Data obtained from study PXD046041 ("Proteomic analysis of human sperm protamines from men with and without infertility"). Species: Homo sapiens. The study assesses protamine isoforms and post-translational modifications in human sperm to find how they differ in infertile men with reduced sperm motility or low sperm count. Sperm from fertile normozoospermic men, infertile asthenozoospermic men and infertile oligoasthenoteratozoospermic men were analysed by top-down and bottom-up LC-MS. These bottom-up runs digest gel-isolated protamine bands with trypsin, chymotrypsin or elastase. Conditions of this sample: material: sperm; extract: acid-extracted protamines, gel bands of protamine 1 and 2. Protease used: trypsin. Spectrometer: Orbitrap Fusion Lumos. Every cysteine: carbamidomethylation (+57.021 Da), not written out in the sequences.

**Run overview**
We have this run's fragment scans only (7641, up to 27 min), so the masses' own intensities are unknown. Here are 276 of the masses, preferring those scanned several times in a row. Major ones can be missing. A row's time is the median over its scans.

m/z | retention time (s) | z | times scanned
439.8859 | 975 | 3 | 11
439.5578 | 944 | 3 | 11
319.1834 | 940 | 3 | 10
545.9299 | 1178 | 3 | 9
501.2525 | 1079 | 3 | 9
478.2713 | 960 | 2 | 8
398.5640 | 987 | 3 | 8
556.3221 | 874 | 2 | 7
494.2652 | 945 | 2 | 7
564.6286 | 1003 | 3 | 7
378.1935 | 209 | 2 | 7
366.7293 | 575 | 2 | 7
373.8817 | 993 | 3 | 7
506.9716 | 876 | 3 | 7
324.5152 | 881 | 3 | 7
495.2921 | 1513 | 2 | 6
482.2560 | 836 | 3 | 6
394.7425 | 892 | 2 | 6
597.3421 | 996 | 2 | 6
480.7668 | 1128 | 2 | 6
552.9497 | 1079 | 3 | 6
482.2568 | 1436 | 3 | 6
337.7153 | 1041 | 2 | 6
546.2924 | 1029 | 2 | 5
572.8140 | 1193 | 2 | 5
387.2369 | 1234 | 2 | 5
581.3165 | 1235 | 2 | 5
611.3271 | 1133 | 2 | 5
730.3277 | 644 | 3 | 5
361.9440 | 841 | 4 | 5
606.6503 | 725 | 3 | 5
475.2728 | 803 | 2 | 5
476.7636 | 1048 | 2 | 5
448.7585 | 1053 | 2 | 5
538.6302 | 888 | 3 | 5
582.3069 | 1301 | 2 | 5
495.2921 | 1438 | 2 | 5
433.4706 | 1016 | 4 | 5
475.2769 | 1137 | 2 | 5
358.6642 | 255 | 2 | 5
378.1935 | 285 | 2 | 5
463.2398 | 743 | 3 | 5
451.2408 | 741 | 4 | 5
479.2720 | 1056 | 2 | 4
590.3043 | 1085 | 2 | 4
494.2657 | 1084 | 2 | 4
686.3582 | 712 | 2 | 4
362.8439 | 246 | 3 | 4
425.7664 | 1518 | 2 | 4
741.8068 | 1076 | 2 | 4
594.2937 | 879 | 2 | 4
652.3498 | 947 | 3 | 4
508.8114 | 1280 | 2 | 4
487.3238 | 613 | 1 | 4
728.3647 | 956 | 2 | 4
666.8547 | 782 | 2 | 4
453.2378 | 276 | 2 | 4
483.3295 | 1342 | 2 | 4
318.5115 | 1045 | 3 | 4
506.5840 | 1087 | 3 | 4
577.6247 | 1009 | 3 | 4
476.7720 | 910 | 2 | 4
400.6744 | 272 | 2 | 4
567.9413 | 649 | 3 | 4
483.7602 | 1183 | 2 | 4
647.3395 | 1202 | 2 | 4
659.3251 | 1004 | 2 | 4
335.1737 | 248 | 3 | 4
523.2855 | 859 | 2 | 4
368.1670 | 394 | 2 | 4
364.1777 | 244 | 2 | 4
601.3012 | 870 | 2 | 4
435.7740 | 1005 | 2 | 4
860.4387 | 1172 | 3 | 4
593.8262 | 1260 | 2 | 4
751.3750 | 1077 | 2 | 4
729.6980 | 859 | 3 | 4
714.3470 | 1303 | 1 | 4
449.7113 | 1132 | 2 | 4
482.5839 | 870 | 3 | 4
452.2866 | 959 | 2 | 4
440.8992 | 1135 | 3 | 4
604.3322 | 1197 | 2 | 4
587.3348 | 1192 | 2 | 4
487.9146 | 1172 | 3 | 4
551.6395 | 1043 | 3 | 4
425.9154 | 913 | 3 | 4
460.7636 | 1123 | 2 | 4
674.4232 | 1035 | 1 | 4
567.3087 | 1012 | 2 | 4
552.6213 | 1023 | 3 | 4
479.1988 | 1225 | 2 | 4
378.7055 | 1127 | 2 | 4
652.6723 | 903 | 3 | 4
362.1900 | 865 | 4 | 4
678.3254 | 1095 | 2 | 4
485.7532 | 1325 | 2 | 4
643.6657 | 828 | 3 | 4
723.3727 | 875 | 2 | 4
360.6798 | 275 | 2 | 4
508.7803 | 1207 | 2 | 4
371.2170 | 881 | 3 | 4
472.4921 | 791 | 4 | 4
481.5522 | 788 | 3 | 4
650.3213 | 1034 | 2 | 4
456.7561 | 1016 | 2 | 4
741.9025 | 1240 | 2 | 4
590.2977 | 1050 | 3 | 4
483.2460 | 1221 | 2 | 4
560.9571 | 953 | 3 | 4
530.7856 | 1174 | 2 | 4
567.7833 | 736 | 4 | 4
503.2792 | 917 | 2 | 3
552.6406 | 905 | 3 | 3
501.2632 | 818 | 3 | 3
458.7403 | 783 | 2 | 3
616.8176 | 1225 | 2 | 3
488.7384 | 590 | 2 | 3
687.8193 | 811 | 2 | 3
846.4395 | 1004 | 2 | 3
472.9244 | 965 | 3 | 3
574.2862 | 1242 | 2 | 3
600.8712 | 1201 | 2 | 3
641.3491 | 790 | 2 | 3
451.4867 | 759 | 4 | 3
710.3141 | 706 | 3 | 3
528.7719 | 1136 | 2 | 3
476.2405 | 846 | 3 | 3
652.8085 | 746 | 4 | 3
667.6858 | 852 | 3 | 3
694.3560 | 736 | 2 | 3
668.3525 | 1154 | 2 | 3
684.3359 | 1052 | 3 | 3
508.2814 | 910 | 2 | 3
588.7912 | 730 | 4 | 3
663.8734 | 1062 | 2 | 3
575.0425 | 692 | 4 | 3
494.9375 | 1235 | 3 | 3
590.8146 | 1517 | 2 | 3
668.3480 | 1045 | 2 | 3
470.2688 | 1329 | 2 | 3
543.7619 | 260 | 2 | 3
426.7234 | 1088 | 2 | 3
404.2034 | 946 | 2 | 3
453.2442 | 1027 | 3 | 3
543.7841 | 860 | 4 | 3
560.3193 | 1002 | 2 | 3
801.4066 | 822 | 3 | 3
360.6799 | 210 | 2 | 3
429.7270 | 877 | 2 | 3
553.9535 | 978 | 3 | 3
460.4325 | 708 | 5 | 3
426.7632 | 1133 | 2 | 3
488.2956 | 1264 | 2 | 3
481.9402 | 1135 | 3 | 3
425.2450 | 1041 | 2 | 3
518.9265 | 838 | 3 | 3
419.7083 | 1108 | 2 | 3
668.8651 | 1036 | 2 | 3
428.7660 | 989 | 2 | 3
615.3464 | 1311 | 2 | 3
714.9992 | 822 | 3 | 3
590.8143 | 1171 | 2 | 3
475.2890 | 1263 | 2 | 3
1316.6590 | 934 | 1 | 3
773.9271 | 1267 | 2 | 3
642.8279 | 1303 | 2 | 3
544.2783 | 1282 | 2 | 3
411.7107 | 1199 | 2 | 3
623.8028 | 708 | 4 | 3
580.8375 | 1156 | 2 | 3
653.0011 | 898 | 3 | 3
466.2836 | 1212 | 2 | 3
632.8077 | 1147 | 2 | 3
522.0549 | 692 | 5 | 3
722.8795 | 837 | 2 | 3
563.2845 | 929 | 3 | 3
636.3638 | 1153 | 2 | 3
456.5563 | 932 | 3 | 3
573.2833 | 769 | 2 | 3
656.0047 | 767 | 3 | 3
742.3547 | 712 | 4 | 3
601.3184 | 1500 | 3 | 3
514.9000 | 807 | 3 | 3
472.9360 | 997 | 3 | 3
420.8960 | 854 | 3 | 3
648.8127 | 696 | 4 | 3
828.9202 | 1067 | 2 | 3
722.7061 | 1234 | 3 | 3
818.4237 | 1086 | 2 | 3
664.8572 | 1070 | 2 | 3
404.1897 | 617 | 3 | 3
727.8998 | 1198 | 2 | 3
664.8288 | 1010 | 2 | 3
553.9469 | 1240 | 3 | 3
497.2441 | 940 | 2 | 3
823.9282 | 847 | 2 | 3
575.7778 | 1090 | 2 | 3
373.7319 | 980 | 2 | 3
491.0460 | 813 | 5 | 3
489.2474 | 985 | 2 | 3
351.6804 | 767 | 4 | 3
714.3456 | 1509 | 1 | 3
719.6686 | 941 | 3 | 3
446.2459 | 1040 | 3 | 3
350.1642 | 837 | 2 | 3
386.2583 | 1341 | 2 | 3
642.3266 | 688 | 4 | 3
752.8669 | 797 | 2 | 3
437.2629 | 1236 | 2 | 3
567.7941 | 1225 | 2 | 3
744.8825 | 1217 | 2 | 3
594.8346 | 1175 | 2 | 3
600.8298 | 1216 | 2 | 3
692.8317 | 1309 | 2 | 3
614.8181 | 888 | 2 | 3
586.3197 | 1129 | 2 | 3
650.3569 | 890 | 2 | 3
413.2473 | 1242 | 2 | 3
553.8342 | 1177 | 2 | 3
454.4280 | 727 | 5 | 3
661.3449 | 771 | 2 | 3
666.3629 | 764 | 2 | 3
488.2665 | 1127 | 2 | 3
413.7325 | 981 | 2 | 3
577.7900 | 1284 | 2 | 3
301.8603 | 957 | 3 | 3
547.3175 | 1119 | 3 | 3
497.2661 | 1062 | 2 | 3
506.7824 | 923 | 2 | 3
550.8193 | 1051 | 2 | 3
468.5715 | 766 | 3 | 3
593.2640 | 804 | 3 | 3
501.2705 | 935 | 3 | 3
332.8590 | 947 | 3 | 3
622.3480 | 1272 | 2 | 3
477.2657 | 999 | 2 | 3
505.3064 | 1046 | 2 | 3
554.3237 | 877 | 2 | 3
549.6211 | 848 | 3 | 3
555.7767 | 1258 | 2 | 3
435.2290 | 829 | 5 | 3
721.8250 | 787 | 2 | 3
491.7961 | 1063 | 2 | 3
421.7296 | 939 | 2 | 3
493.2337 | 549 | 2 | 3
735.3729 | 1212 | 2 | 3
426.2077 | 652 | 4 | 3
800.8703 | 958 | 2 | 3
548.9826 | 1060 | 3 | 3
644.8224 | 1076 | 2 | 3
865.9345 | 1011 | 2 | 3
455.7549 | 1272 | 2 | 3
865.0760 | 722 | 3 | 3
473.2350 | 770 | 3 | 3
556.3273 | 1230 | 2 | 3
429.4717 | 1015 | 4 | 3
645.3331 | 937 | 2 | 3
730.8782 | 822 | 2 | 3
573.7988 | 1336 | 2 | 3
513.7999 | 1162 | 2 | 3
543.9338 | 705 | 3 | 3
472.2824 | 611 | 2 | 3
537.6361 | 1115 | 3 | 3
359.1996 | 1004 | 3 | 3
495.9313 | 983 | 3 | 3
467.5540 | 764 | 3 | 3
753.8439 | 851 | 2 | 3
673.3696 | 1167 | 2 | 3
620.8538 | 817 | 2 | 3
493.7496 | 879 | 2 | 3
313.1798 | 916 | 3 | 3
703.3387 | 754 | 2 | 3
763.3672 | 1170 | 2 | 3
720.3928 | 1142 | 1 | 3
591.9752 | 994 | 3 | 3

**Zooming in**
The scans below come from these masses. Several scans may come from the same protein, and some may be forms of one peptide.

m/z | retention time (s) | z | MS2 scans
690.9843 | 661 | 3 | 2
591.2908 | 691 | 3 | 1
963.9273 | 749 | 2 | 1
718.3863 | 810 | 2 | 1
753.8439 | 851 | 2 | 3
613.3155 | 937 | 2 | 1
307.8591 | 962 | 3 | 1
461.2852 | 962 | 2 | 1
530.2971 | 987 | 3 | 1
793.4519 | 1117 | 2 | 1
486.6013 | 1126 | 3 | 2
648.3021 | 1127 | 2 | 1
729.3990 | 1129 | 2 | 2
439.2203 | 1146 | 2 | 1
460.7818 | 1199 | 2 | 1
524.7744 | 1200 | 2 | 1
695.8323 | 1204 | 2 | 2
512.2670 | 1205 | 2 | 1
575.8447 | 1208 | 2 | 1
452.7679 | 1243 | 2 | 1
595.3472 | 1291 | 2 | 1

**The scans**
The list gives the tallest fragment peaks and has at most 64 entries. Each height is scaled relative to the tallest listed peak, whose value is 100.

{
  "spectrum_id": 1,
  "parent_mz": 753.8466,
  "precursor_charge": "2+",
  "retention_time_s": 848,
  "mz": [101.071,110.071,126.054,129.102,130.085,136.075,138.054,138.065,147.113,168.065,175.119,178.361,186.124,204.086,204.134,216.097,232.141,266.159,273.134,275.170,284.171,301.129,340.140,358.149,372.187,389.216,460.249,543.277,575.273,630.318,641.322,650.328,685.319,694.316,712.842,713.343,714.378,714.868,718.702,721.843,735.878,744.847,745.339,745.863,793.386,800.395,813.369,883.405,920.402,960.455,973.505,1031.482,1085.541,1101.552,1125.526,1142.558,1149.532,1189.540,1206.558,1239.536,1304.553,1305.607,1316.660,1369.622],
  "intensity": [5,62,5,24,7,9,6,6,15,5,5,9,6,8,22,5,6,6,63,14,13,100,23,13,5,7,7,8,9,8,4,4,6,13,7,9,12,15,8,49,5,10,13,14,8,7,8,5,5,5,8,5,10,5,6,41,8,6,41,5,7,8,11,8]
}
Proposed sequence: HYGP[+15.9949]GWVSM[+15.9949]ANAGK
Reliability: 50%
Alternatives: HYGPGW[+15.9949]VSM[+15.9949]ANAGK - 25%
The site of the modification is ambiguous.
Interpreted peaks, assuming the first: {"imm(H)": 110.07, "y1-H2O": 129.10, "y1-NH3": 130.09, "imm(Y)": 136.08, "y1": 147.11, "y2-H2O": 186.12, "y2": 204.13, "a2": 273.13, "y3": 275.17, "b2": 301.13, "b3-H2O": 340.14, "b3": 358.15, "y4-NH3": 372.19, "y4": 389.22, "y5": 460.25, "y11(2+)": 575.27, "y7-CH4SO": 630.32, "y13(2+)": 685.32, "y7": 694.32, "p-CH4SO(2+)": 721.84, "p-H2O(2+)": 744.85, "p-NH3(2+)": 745.34, "y8": 793.39, "b7": 813.37, "y11-CH4SO": 1085.54, "y12-CH4SO": 1142.56, "y11": 1149.53, "y12-NH3": 1189.54, "y12": 1206.56, "y13": 1369.62}

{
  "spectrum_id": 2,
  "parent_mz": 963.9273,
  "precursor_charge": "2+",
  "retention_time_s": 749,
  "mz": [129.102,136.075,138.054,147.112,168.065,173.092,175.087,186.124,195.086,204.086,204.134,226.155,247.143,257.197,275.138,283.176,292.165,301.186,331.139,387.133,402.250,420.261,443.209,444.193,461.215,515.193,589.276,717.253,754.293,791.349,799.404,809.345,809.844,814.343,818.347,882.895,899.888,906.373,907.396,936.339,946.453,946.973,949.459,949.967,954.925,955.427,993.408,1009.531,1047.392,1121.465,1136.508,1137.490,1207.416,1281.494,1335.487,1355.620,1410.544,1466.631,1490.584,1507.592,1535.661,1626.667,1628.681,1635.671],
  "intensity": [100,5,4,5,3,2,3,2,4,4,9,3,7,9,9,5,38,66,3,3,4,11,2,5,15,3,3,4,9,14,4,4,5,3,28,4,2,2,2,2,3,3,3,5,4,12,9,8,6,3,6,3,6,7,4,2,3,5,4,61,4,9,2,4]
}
Proposed sequence: YKKPECQSDW[+15.9949]QCPGK
Reliability: 90%
Alternatives: nothing close
Interpreted peaks: {"y1-H2O": 129.10, "imm(Y)": 136.08, "y1": 147.11, "y2-H2O": 186.12, "y2": 204.13, "internal KP": 226.16, "internal KK": 257.20, "b2-NH3": 275.14, "y3-H2O": 283.18, "b2": 292.17, "y3": 301.19, "internal W[+15.9949]Q": 331.14, "internal PEC": 387.13, "b3-H2O": 402.25, "b3": 420.26, "y4-H2O": 443.21, "y4-NH3": 444.19, "y4": 461.22, "internal PECQ": 515.19, "y5": 589.28, "internal PECQSD": 717.25, "y12(2+)": 754.29, "y6": 791.35, "y13-H2O(2+)": 809.35, "y13-H2O(2+) M+1": 809.84, "y13(2+)": 818.35, "y7": 906.37, "p-H2O(2+)": 954.93, "y8": 993.41, "y9": 1121.47, "b9": 1136.51, "y10": 1281.49, "y11": 1410.54, "b11": 1466.63, "y12": 1507.59, "b12": 1626.67, "y13": 1635.67}

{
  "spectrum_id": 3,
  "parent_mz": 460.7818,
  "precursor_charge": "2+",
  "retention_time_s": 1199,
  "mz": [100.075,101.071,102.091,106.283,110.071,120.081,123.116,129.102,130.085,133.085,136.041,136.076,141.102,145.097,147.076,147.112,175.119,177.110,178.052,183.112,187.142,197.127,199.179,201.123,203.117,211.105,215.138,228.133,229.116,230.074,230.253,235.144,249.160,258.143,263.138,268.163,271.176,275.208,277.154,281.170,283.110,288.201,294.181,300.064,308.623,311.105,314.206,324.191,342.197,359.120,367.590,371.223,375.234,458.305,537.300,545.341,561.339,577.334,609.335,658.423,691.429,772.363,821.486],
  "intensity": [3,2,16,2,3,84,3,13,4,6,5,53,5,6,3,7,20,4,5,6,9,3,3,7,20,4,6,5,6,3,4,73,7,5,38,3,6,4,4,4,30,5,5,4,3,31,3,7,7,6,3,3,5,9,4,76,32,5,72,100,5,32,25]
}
Proposed sequence: VYISAVLR
Reliability: 98%
Alternatives: nothing close
Interpreted peaks: {"imm(Y)": 136.08, "y1": 175.12, "internal IS-H2O": 183.11, "internal IS": 201.12, "a2": 235.14, "internal YI-CO": 249.16, "internal SAV": 258.14, "b2": 263.14, "y2-NH3": 271.18, "internal YI": 277.15, "y2": 288.20, "y4": 458.31, "y5": 545.34, "y6": 658.42, "y7": 821.49}

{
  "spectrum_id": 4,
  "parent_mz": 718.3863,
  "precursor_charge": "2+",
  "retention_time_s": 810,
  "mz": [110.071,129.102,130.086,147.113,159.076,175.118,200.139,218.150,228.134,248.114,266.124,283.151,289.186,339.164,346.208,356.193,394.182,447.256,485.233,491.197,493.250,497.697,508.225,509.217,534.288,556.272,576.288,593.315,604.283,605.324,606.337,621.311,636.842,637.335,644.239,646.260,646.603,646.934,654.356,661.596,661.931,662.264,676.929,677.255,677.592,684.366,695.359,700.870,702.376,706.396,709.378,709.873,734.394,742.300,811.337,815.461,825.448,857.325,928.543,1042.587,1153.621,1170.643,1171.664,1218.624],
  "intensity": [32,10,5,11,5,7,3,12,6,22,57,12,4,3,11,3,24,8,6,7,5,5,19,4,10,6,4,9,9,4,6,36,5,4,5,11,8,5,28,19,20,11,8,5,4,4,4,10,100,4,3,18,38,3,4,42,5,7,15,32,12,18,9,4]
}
Proposed sequence: GAHQNIIPASTGAAK
Reliability: 99%
Alternatives: nothing close
Interpreted peaks: {"imm(H)": 110.07, "y1-H2O": 129.10, "y1-NH3": 130.09, "y1": 147.11, "internal AS": 159.08, "y2-H2O": 200.14, "y2": 218.15, "internal NI": 228.13, "b3-H2O": 248.11, "b3": 266.12, "y3": 289.19, "y4": 346.21, "internal QNI": 356.19, "b4": 394.18, "y5": 447.26, "internal PASTGA": 485.23, "b5-NH3": 491.20, "internal HQNI": 493.25, "b5": 508.23, "y6": 534.29, "a6": 593.32, "b6-NH3": 604.28, "y7": 605.32, "b6": 621.31, "y13(2+)": 654.36, "y8-H2O": 684.37, "y8": 702.38, "a7": 706.40, "p-H2O(2+)": 709.38, "p-NH3(2+)": 709.87, "b7": 734.39, "y9": 815.46, "y10": 928.54, "y11": 1042.59, "y12-NH3": 1153.62, "y12": 1170.64, "b13": 1218.62}

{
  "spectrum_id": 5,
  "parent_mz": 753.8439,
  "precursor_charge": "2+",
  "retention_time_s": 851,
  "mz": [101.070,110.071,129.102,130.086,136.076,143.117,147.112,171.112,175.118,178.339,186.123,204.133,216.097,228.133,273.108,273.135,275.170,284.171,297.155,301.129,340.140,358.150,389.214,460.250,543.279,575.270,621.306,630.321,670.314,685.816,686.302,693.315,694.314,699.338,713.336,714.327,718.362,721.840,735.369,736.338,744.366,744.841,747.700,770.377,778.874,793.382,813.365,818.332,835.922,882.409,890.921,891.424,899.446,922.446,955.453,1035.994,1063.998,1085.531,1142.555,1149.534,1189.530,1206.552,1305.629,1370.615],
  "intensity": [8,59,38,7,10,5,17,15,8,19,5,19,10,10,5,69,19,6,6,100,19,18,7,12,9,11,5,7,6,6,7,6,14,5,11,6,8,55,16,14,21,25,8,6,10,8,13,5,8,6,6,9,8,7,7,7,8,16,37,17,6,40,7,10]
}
Proposed sequence: HYGP[+15.9949]GWVSM[+15.9949]ANAGK
Reliability: 50%
Alternatives: HYGPGW[+15.9949]VSM[+15.9949]ANAGK - 25%
The site of the modification is ambiguous.
Interpreted peaks, assuming the first: {"imm(H)": 110.07, "y1-H2O": 129.10, "y1-NH3": 130.09, "imm(Y)": 136.08, "y1": 147.11, "y2-H2O": 186.12, "y2": 204.13, "a2": 273.14, "y3": 275.17, "b2": 301.13, "b3-H2O": 340.14, "b3": 358.15, "y4": 389.21, "y5": 460.25, "y11(2+)": 575.27, "y7-CH4SO": 630.32, "y7": 694.31, "p-CH4SO(2+)": 721.84, "p-H2O(2+)": 744.84, "y8": 793.38, "b7": 813.37, "y11-CH4SO": 1085.53, "y12-CH4SO": 1142.56, "y11": 1149.53, "y12-NH3": 1189.53, "y12": 1206.55}

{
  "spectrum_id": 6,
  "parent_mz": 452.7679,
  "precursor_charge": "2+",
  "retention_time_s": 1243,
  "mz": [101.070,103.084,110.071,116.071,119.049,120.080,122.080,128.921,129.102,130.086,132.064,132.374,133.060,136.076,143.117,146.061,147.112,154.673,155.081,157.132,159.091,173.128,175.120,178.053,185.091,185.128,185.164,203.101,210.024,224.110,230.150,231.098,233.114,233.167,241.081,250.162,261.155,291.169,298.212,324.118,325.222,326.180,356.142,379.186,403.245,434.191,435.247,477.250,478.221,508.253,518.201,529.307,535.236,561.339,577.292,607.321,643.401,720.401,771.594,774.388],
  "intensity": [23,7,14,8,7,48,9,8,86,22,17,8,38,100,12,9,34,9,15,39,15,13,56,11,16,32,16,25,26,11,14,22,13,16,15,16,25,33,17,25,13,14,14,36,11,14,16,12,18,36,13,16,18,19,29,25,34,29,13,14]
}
Proposed sequence: ALLVLM[+31.9898]GR
Reliability: 85%
Alternatives: nothing close
Interpreted peaks: {"a2": 157.13, "y1": 175.12, "b2": 185.13, "b3": 298.21, "y4": 508.25, "y5": 607.32, "y6": 720.40}

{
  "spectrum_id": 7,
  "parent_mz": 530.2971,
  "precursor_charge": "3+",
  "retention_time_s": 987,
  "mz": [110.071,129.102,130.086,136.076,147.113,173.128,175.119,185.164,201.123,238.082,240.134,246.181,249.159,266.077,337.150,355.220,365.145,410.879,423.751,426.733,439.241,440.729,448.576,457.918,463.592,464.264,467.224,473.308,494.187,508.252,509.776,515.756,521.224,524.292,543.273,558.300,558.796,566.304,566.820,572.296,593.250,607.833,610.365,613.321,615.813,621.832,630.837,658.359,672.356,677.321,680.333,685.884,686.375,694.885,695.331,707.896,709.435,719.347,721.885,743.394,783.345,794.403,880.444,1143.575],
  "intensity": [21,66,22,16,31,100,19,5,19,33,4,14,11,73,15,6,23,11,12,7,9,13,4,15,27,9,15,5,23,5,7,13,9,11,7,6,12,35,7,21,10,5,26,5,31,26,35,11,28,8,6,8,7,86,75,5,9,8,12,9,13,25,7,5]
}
Proposed sequence: SIKELGDHVHNLVK
Reliability: 99%
Alternatives: nothing close
Interpreted peaks: {"imm(H)": 110.07, "y1-H2O": 129.10, "y1-NH3": 130.09, "y1": 147.11, "a2": 173.13, "b2": 201.12, "y2": 246.18, "y6(2+)": 355.22, "y7(2+)": 423.75, "b8(2+)": 440.73, "y12(3+)": 463.59, "internal VHNL": 464.26, "y4": 473.31, "y9(2+)": 509.78, "p-H2O(3+)": 524.29, "b10(2+)": 558.80, "y5": 610.37, "b11(2+)": 615.81, "y11-H2O(2+)": 621.83, "y11(2+)": 630.84, "b12(2+)": 672.36, "y12-H2O(2+)": 685.88, "y12-NH3(2+)": 686.38, "y12(2+)": 694.89, "y6": 709.44, "b13(2+)": 721.89, "b7": 743.39, "b8": 880.44}

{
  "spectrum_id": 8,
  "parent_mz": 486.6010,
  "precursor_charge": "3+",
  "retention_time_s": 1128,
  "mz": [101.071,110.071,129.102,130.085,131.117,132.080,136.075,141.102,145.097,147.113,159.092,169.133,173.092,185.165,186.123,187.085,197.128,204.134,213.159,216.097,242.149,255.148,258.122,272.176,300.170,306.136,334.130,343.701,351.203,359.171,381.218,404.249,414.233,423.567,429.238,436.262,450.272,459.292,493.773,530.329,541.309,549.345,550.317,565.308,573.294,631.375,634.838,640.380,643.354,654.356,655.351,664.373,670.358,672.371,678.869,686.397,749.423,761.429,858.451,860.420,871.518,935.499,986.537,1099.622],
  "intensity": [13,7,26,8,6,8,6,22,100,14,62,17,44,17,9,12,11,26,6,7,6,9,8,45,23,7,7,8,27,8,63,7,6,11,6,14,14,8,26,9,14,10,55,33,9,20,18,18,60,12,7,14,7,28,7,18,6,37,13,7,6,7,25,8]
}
Proposed sequence: TAWLDGKHVVFGK
Reliability: 99%
Alternatives: nothing close
Interpreted peaks: {"imm(H)": 110.07, "y1-H2O": 129.10, "y1-NH3": 130.09, "a2": 145.10, "y1": 147.11, "imm(W)": 159.09, "b2": 173.09, "y2-H2O": 186.12, "y2": 204.13, "internal AW": 258.12, "internal WL-CO": 272.18, "internal WL": 300.17, "y6(2+)": 343.70, "y3": 351.20, "b3": 359.17, "internal LDGK": 414.23, "y11(3+)": 429.24, "y8(2+)": 436.26, "y4": 450.27, "y9(2+)": 493.77, "y10-H2O(2+)": 541.31, "y5": 549.35, "y10(2+)": 550.32, "y11-NH3(2+)": 634.84, "y11(2+)": 643.35, "y12-NH3(2+)": 670.36, "y12(2+)": 678.87, "y6": 686.40, "y8": 871.52, "y9": 986.54, "y10": 1099.62}

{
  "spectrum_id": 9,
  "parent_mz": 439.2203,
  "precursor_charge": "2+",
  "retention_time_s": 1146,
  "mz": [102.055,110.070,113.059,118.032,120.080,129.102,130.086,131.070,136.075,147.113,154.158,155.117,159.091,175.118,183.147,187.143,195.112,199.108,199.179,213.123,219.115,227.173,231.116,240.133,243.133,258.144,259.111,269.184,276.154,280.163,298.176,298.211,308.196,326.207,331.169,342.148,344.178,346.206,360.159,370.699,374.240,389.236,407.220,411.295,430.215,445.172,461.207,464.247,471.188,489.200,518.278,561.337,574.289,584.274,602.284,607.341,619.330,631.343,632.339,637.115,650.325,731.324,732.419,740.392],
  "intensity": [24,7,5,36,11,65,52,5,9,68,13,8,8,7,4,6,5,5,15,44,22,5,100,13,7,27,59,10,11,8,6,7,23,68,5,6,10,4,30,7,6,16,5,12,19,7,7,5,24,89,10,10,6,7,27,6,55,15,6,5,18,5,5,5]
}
Proposed sequence: MVEELEK
Reliability: 90%
Alternatives: nothing close
Interpreted peaks: {"imm(E)": 102.06, "y1-H2O": 129.10, "y1-NH3": 130.09, "y1": 147.11, "b2": 231.12, "internal EL": 243.13, "y2-H2O": 258.14, "y2": 276.15, "b3-H2O": 342.15, "b3": 360.16, "y3": 389.24, "p-H2O(2+)": 430.22, "a4": 461.21, "b4-H2O": 471.19, "b4": 489.20, "y4": 518.28, "a5": 574.29, "b5-H2O": 584.27, "b5": 602.28, "b6": 731.32}

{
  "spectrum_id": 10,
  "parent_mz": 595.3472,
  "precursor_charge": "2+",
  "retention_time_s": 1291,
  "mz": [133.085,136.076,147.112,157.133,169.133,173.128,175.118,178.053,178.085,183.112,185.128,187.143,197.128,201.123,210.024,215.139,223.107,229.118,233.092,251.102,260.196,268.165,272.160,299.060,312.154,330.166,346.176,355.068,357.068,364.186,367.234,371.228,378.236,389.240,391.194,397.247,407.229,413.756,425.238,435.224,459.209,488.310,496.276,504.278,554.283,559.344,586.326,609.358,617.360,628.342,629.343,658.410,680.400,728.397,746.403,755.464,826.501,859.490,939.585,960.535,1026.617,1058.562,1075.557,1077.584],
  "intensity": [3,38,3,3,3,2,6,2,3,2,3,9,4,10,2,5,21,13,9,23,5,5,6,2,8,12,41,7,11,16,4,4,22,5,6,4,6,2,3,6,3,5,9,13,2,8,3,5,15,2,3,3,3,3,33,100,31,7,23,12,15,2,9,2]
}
Proposed sequence: YSLAPVAVELK
Reliability: 99%
Alternatives: nothing close
Interpreted peaks: {"imm(Y)": 136.08, "y1": 147.11, "internal LA-CO": 157.13, "internal PV-CO": 169.13, "internal SL-CO": 173.13, "internal SL-H2O": 183.11, "internal LA": 185.13, "internal PV": 197.13, "internal SL": 201.12, "a2": 223.11, "internal VE": 229.12, "b2-H2O": 233.09, "b2": 251.10, "y2": 260.20, "internal APV": 268.17, "internal SLA": 272.16, "b3-H2O": 346.18, "b3": 364.19, "internal PVAV": 367.23, "y3-H2O": 371.23, "y7(2+)": 378.24, "y3": 389.24, "a4": 407.23, "y8(2+)": 413.76, "b4": 435.22, "y4": 488.31, "internal PVAVE": 496.28, "y5": 559.34, "internal PVAVEL": 609.36, "y6": 658.41, "y7": 755.46, "y8": 826.50, "y9": 939.59, "y10": 1026.62}

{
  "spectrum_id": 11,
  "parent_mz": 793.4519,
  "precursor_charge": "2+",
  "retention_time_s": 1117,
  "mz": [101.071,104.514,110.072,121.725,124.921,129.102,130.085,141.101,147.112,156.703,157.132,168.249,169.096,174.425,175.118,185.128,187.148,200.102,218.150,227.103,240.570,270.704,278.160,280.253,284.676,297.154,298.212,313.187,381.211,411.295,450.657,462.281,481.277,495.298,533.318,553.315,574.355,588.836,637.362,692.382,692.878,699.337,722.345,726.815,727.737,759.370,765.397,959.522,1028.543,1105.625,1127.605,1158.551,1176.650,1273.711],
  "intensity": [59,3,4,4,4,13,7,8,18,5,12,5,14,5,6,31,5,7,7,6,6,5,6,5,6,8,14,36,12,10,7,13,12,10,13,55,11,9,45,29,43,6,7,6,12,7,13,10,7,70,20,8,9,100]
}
Proposed sequence: LAQPAPYSAIKEAVK
Reliability: 90%
Alternatives: nothing close
Interpreted peaks: {"imm(Q)": 101.07, "y1-H2O": 129.10, "y1-NH3": 130.09, "internal PA-CO": 141.10, "y1": 147.11, "a2": 157.13, "internal PA": 169.10, "b2": 185.13, "internal AQ": 200.10, "internal AQP": 297.15, "b3": 313.19, "b5": 481.28, "y10(2+)": 553.32, "y5": 574.36, "y11(2+)": 588.84, "y12(2+)": 637.36, "y13-H2O(2+)": 692.38, "y13-NH3(2+)": 692.88, "y10": 1105.63, "y11": 1176.65, "y12": 1273.71}

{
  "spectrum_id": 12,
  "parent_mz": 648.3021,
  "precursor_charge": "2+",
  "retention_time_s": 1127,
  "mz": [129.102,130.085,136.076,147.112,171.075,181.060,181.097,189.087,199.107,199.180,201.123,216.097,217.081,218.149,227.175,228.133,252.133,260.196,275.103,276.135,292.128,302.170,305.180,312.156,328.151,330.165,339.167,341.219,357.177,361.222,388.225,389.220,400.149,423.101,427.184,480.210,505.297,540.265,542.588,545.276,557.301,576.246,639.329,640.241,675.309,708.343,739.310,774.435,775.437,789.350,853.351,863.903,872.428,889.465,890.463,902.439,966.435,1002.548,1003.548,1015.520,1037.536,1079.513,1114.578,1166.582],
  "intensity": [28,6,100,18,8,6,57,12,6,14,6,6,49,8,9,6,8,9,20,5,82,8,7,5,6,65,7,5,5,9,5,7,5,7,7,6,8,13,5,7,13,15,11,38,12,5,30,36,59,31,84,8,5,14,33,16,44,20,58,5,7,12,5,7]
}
Proposed sequence: TDLLNVCM[+15.9949]DAK
Reliability: 99%
Alternatives: nothing close
Interpreted peaks: {"y1-H2O": 129.10, "y1-NH3": 130.09, "y1": 147.11, "a2": 189.09, "y2-NH3": 201.12, "b2": 217.08, "y2": 218.15, "a3": 302.17, "b3-H2O": 312.16, "b3": 330.17, "internal LLN": 341.22, "internal CM[+15.9949]D": 423.10, "y7(2+)": 427.18, "y4": 480.21, "y9(2+)": 540.27, "y5-CH4SO": 576.25, "b6-NH3": 639.33, "y5": 640.24, "y6-CH4SO": 675.31, "y6": 739.31, "y7-CH4SO": 789.35, "y7": 853.35, "y8-CH4SO": 902.44, "y8": 966.44, "y9-CH4SO": 1015.52, "y9": 1079.51}

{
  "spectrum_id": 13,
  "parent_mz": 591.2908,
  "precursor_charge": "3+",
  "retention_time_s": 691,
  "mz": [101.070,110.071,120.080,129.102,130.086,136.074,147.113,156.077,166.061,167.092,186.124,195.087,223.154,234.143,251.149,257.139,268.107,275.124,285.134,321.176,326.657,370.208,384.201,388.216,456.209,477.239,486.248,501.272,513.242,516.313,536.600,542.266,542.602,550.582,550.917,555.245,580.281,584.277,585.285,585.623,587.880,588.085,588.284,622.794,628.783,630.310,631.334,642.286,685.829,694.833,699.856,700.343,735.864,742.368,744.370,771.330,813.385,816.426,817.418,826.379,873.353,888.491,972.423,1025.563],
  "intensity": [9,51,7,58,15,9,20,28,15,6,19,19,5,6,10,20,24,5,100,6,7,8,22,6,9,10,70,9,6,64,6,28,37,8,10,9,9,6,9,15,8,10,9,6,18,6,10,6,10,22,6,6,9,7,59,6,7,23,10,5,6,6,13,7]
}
Proposed sequence: FHVEEEGKGQDPSGKK
Reliability: 99%
Alternatives: nothing close
Interpreted peaks: {"imm(Q)": 101.07, "imm(H)": 110.07, "imm(F)": 120.08, "y1-H2O": 129.10, "y1-NH3": 130.09, "y1": 147.11, "internal GK": 186.12, "a2": 257.14, "b2": 285.13, "internal PSGK": 370.21, "b3": 384.20, "y10(2+)": 501.27, "b4": 513.24, "y5": 516.31, "y15(3+)": 542.27, "y15(3+) M+1": 542.60, "p-H2O(3+)": 585.29, "p-NH3(3+)": 585.62, "b11(2+)": 628.78, "y12(2+)": 630.31, "y6": 631.33, "b5": 642.29, "y13-H2O(2+)": 685.83, "y13(2+)": 694.83, "y14-NH3(2+)": 735.86, "y7-NH3": 742.37, "y14(2+)": 744.37, "b6": 771.33, "b15(2+)": 813.39, "y8": 816.43}

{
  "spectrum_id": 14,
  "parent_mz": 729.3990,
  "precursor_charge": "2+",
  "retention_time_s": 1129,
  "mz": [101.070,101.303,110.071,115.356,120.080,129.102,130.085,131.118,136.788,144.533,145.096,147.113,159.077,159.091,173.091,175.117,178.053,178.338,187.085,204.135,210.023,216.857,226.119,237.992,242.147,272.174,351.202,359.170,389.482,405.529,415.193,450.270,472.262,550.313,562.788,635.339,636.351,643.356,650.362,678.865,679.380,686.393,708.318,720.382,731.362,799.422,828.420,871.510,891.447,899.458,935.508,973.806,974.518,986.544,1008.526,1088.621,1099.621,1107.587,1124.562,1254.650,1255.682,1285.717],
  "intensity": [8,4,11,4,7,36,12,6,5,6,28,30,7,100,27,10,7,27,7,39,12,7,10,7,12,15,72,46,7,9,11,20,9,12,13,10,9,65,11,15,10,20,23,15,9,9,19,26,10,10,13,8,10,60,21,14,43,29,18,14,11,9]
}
Same neutral mass as scan 8, in a different charge state and at about the same time. Shared peaks include that scan's y4, y6, y8, y9, y10, y10(2+), y11(2+) and y12(2+).
Proposed sequence: TAWLDGKHVVFGK
Reliability: 99%
Alternatives: nothing close
Interpreted peaks: {"imm(H)": 110.07, "imm(F)": 120.08, "y1-H2O": 129.10, "y1-NH3": 130.09, "a2": 145.10, "y1": 147.11, "imm(W)": 159.09, "b2": 173.09, "y2": 204.14, "y3": 351.20, "b3": 359.17, "y4": 450.27, "b4": 472.26, "y10(2+)": 550.31, "y11(2+)": 643.36, "y12(2+)": 678.87, "y6": 686.39, "p-H2O(2+)": 720.38, "y8": 871.51, "b8-H2O": 891.45, "y9": 986.54, "b9": 1008.53, "y10": 1099.62, "b10": 1107.59, "b11": 1254.65, "y11": 1285.72}

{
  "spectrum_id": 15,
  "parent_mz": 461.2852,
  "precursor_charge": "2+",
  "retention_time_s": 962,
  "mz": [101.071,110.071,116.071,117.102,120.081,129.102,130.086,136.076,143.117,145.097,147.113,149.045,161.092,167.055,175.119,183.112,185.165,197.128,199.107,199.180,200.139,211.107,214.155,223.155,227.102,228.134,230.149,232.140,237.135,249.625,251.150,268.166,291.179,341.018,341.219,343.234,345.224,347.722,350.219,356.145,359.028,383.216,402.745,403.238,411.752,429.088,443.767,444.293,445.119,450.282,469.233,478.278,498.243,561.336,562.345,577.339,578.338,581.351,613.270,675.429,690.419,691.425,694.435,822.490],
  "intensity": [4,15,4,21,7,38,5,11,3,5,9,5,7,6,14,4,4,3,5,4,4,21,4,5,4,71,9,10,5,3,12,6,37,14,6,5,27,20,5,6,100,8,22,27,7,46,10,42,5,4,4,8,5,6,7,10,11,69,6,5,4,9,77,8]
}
Proposed sequence: VQLHVLGR
Reliability: 99%
Alternatives: nothing close
Interpreted peaks: {"imm(Q)": 101.07, "imm(H)": 110.07, "y1": 175.12, "a2": 200.14, "b2-NH3": 211.11, "internal LH-CO": 223.16, "b2": 228.13, "y2": 232.14, "internal HV": 237.14, "internal LH": 251.15, "y5(2+)": 291.18, "b3": 341.22, "y3": 345.22, "y6(2+)": 347.72, "internal LHV": 350.22, "y7-NH3(2+)": 403.24, "y7(2+)": 411.75, "y4": 444.29, "a4": 450.28, "b4": 478.28, "b5": 577.34, "y5": 581.35, "y6": 694.44, "y7": 822.49}

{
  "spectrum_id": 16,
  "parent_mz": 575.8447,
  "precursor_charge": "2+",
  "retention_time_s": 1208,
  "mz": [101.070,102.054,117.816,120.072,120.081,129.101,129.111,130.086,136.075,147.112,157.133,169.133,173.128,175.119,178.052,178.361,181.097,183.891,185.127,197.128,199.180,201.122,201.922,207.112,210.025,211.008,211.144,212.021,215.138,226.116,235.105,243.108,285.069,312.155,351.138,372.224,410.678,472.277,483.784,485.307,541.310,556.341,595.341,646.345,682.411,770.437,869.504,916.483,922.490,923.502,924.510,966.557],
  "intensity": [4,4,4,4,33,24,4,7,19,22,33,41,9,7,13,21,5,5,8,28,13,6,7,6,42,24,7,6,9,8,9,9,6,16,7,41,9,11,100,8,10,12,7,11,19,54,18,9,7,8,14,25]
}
Proposed sequence: AIPVDVALPQK
Reliability: 99%
Alternatives: nothing close
Interpreted peaks: {"imm(Q)": 101.07, "y1-H2O": 129.10, "y1-NH3": 130.09, "y1": 147.11, "a2": 157.13, "internal PV-CO": 169.13, "b2": 185.13, "internal PV": 197.13, "internal IP": 211.14, "internal PQ": 226.12, "internal PVD": 312.16, "y3": 372.22, "y9(2+)": 483.78, "y4": 485.31, "y5": 556.34, "b6": 595.34, "y7": 770.44, "y8": 869.50, "y9": 966.56}

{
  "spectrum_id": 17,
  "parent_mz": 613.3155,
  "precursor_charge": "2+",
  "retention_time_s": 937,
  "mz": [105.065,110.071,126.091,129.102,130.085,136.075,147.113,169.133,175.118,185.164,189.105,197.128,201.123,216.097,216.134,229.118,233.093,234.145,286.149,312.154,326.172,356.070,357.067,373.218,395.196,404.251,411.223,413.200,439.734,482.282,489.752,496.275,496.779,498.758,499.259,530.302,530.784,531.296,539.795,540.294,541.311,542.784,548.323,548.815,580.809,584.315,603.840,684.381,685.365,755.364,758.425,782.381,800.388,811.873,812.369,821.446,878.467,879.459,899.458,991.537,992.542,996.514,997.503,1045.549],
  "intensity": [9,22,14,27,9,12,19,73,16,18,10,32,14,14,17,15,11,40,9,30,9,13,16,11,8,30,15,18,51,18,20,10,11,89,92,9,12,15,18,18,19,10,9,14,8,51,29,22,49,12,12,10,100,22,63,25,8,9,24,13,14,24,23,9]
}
Proposed sequence: unassigned

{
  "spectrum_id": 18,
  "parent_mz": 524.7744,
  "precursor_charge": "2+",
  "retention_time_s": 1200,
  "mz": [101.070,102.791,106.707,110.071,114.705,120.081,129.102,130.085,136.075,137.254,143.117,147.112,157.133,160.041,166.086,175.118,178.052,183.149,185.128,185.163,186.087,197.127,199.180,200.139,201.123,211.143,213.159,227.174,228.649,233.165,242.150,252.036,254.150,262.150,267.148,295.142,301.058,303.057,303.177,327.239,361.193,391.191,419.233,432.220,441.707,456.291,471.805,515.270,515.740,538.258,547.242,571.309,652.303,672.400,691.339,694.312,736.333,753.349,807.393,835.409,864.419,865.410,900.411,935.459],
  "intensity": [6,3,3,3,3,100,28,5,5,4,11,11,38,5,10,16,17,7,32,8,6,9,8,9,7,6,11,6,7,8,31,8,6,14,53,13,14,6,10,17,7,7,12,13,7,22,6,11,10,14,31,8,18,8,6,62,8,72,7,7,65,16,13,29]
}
Proposed sequence: LAGLFN[+0.9840]EQR
Reliability: 99%
Alternatives: nothing close
Interpreted peaks: {"imm(Q)": 101.07, "imm(F)": 120.08, "a2": 157.13, "y1": 175.12, "b2": 185.13, "b3": 242.15, "y2": 303.18, "y3": 432.22, "y4": 547.24, "y5": 694.31, "y6": 807.39, "y7": 864.42, "y8": 935.46}

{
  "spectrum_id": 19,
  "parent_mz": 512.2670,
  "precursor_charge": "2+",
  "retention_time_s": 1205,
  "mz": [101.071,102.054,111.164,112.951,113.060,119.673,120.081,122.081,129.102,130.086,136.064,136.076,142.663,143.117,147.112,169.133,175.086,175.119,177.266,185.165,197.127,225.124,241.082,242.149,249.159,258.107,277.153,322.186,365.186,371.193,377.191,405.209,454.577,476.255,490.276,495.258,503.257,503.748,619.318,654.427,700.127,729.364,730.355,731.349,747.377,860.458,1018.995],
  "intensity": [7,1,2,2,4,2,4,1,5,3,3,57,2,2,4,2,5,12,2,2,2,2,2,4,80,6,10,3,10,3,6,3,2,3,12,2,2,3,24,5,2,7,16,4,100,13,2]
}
Proposed sequence: YIQELW[+15.9949]R
Reliability: 90%
Alternatives: nothing close
Interpreted peaks: {"imm(Q)": 101.07, "imm(E)": 102.05, "imm(Y)": 136.08, "y1": 175.12, "internal IQ": 242.15, "a2": 249.16, "internal QE": 258.11, "b2": 277.15, "y5-H2O(2+)": 365.19, "internal IQE": 371.19, "y2": 377.19, "b3": 405.21, "y3": 490.28, "p-H2O(2+)": 503.26, "p-NH3(2+)": 503.75, "y4": 619.32, "y5-H2O": 729.36, "y5-NH3": 730.36, "y5": 747.38, "y6": 860.46}

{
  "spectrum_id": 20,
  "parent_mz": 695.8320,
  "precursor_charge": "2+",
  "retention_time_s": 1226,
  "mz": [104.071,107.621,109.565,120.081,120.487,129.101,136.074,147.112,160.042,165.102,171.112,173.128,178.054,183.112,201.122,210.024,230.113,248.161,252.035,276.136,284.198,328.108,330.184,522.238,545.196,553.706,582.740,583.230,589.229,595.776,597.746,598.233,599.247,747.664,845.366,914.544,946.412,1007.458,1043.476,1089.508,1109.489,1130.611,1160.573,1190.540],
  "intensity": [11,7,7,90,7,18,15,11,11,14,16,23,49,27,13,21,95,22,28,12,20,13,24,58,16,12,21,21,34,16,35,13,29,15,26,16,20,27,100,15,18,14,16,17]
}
Proposed sequence: VTFPTYVM[+31.9898]GDTK
Reliability: 85%
Alternatives: nothing close
Interpreted peaks: {"imm(F)": 120.08, "y1-H2O": 129.10, "imm(Y)": 136.07, "y1": 147.11, "a2": 173.13, "b2-H2O": 183.11, "b2": 201.12, "y2": 248.16, "b3-H2O": 330.18, "y9(2+)": 522.24, "y5": 583.23, "y10(2+)": 595.78, "y7": 845.37, "y8": 946.41, "y9": 1043.48, "y10": 1190.54}

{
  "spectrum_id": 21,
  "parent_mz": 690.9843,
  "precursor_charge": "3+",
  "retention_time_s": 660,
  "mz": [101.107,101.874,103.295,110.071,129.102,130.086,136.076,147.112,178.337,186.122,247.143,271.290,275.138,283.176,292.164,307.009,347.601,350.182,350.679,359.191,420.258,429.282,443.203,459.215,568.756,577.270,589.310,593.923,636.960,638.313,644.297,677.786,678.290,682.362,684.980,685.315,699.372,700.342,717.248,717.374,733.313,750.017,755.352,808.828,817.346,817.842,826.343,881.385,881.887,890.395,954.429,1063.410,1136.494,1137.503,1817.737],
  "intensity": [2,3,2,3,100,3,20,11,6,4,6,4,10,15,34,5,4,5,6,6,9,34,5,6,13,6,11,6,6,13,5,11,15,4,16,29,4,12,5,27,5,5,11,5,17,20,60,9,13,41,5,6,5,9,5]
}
Compared with scan 2, this peptide measures about 144.09 Da heavier. Recurring here: that scan's b2, b3, b9 and y1. Shifted by that mass, divided by the ion's charge: that scan's y8 to 1137.50 (y9 here), y12(2+) to 826.34 (y13(2+) here), y13(2+) to 890.40 (y14(2+) here).
Proposed sequence: YKKPECQSDW[+31.9898]QCPGKK
Reliability: 90%
Alternatives: nothing close
Interpreted peaks: {"imm(K)": 101.11, "y1-H2O": 129.10, "y1-NH3": 130.09, "imm(Y)": 136.08, "y1": 147.11, "internal GK": 186.12, "b2-NH3": 275.14, "internal PGK": 283.18, "b2": 292.16, "y6-NH3(2+)": 350.68, "y6(2+)": 359.19, "b3": 420.26, "y4": 429.28, "internal CPGK": 443.20, "b7-NH3(2+)": 459.22, "b9(2+)": 568.76, "y5": 589.31, "b10(2+)": 677.79, "b10(2+) M+1": 678.29, "p-H2O(3+)": 684.98, "p-NH3(3+)": 685.32, "y6-NH3": 700.34, "internal PECQSD": 717.25, "y6": 717.37, "b11-NH3(2+)": 733.31, "y13-H2O(2+)": 817.35, "y13-NH3(2+)": 817.84, "y13(2+)": 826.34, "y14-H2O(2+)": 881.39, "y14-NH3(2+)": 881.89, "y14(2+)": 890.40, "y15(2+)": 954.43, "b9": 1136.49, "y9": 1137.50}

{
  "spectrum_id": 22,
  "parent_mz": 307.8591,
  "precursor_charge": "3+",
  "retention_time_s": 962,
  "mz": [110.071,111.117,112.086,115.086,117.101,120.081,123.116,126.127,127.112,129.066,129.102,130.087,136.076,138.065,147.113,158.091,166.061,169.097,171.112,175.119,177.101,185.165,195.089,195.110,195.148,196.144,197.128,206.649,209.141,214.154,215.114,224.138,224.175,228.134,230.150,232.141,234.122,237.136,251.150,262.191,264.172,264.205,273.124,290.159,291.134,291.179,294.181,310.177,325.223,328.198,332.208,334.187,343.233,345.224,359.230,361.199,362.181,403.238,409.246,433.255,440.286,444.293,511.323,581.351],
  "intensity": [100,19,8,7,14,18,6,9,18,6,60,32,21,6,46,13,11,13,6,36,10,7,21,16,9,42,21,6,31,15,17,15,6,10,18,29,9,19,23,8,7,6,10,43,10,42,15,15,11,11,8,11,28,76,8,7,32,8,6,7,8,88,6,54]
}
Same neutral mass as scan 15, at another charge and at about the same time. Shared peaks include scan 15's b2, y1, y2, y3, y4, y5 and y5(2+).
Proposed sequence: VQLHVLGR
Reliability: 99%
Alternatives: nothing close
Interpreted peaks: {"imm(H)": 110.07, "imm(R-NH3)": 112.09, "y1-NH3": 158.09, "y1": 175.12, "y2-NH3": 215.11, "b2": 228.13, "y2": 232.14, "y5(2+)": 291.18, "y3-NH3": 328.20, "y3": 345.22, "y7-NH3(2+)": 403.24, "y4": 444.29, "y5": 581.35}

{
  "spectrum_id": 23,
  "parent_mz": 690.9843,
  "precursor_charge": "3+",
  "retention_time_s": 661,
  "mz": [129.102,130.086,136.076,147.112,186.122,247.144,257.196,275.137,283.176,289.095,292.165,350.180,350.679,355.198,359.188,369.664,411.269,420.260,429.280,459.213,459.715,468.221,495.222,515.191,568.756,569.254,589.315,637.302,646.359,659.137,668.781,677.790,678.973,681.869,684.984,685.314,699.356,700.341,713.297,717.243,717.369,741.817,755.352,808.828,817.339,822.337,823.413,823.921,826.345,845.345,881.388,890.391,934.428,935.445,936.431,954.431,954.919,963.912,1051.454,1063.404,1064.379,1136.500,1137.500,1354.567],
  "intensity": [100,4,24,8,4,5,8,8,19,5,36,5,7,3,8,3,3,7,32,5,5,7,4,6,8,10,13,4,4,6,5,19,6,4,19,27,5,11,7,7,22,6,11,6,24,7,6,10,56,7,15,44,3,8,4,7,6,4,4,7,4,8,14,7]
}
The same precursor as scan 21 and at about the same time. The peaks in common include scan 21's y4, y5, y6, y6(2+), y9, y13(2+), y14(2+) and y15(2+).
Proposed sequence: YKKPECQSDW[+31.9898]QCPGKK
Reliability: 90%
Alternatives: nothing close
Interpreted peaks: {"y1-H2O": 129.10, "y1-NH3": 130.09, "imm(Y)": 136.08, "y1": 147.11, "internal GK": 186.12, "y2-H2O": 257.20, "b2-NH3": 275.14, "internal PGK": 283.18, "internal CQ": 289.10, "b2": 292.17, "y6-NH3(2+)": 350.68, "internal KPE": 355.20, "y6(2+)": 359.19, "y4-H2O": 411.27, "b3": 420.26, "y4": 429.28, "b7-NH3(2+)": 459.21, "y7-NH3(2+)": 459.72, "y7(2+)": 468.22, "internal PECQ": 515.19, "b9(2+)": 568.76, "y9(2+)": 569.25, "y5": 589.32, "b5": 646.36, "b10-H2O(2+)": 668.78, "b10(2+)": 677.79, "p-H2O(3+)": 684.98, "p-NH3(3+)": 685.31, "y6-NH3": 700.34, "y11(2+)": 713.30, "y6": 717.37, "b11(2+)": 741.82, "y13-H2O(2+)": 817.34, "y13(2+)": 826.35, "y14-H2O(2+)": 881.39, "y14(2+)": 890.39, "y7": 935.45, "y15(2+)": 954.43, "b9": 1136.50, "y9": 1137.50, "b10": 1354.57}

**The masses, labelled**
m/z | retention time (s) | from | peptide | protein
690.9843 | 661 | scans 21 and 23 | YKKPECQSDW[+31.9898]QCPGKK | SLPI
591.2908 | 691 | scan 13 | FHVEEEGKGQDPSGKK | PGK2
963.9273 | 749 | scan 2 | YKKPECQSDW[+15.9949]QCPGK | SLPI
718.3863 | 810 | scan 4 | GAHQNIIPASTGAAK | GAPDHS
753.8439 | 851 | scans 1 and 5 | HYGP[+15.9949]GWVSM[+15.9949]ANAGK (only a guess) | PPIB, if the peptide is right
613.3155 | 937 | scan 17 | not assigned | -
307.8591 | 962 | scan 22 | VQLHVLGR | SEMA3F
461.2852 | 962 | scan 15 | VQLHVLGR | SEMA3F
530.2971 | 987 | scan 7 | SIKELGDHVHNLVK | FTMT
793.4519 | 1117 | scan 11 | LAQPAPYSAIKEAVK | GAPDHS
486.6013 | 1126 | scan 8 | TAWLDGKHVVFGK | PPIB
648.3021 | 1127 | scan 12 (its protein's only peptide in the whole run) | TDLLNVCM[+15.9949]DAK | FOLR2 (rests on one peptide)
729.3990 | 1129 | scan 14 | TAWLDGKHVVFGK | PPIB
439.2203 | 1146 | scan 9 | MVEELEK | KARS1
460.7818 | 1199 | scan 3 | VYISAVLR | PFN3
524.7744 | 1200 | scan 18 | LAGLFN[+0.9840]EQR | HYOU1
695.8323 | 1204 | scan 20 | VTFPTYVM[+31.9898]GDTK | CABYR
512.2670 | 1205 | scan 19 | YIQELW[+15.9949]R | RPL15
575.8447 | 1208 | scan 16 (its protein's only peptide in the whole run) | AIPVDVALPQK | TEX29 (rests on one peptide)
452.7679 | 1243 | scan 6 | ALLVLM[+31.9898]GR | PFN3
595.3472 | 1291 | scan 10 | YSLAPVAVELK | PGK2

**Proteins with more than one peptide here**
- Scans 2, 21 and 23: 2 peptides of Antileukoproteinase (SLPI, P03973). These scans cover residues 46-61 of its 132 residues.
- Scans 3 and 6: 2 peptides of Profilin-3 (PFN3, P60673). These scans cover residues 6-13 and 106-113 of its 137 residues.
- Scans 4 and 11: 2 peptides of Glyceraldehyde-3-phosphate dehydrogenase, testis-specific (GAPDHS, O14556). These scans cover residues 273-287 and 321-335 of its 408 residues.
- Scans 10 and 13: 2 peptides of Phosphoglycerate kinase 2 (PGK2, P07205). These scans cover residues 76-86 and 124-139 of its 417 residues.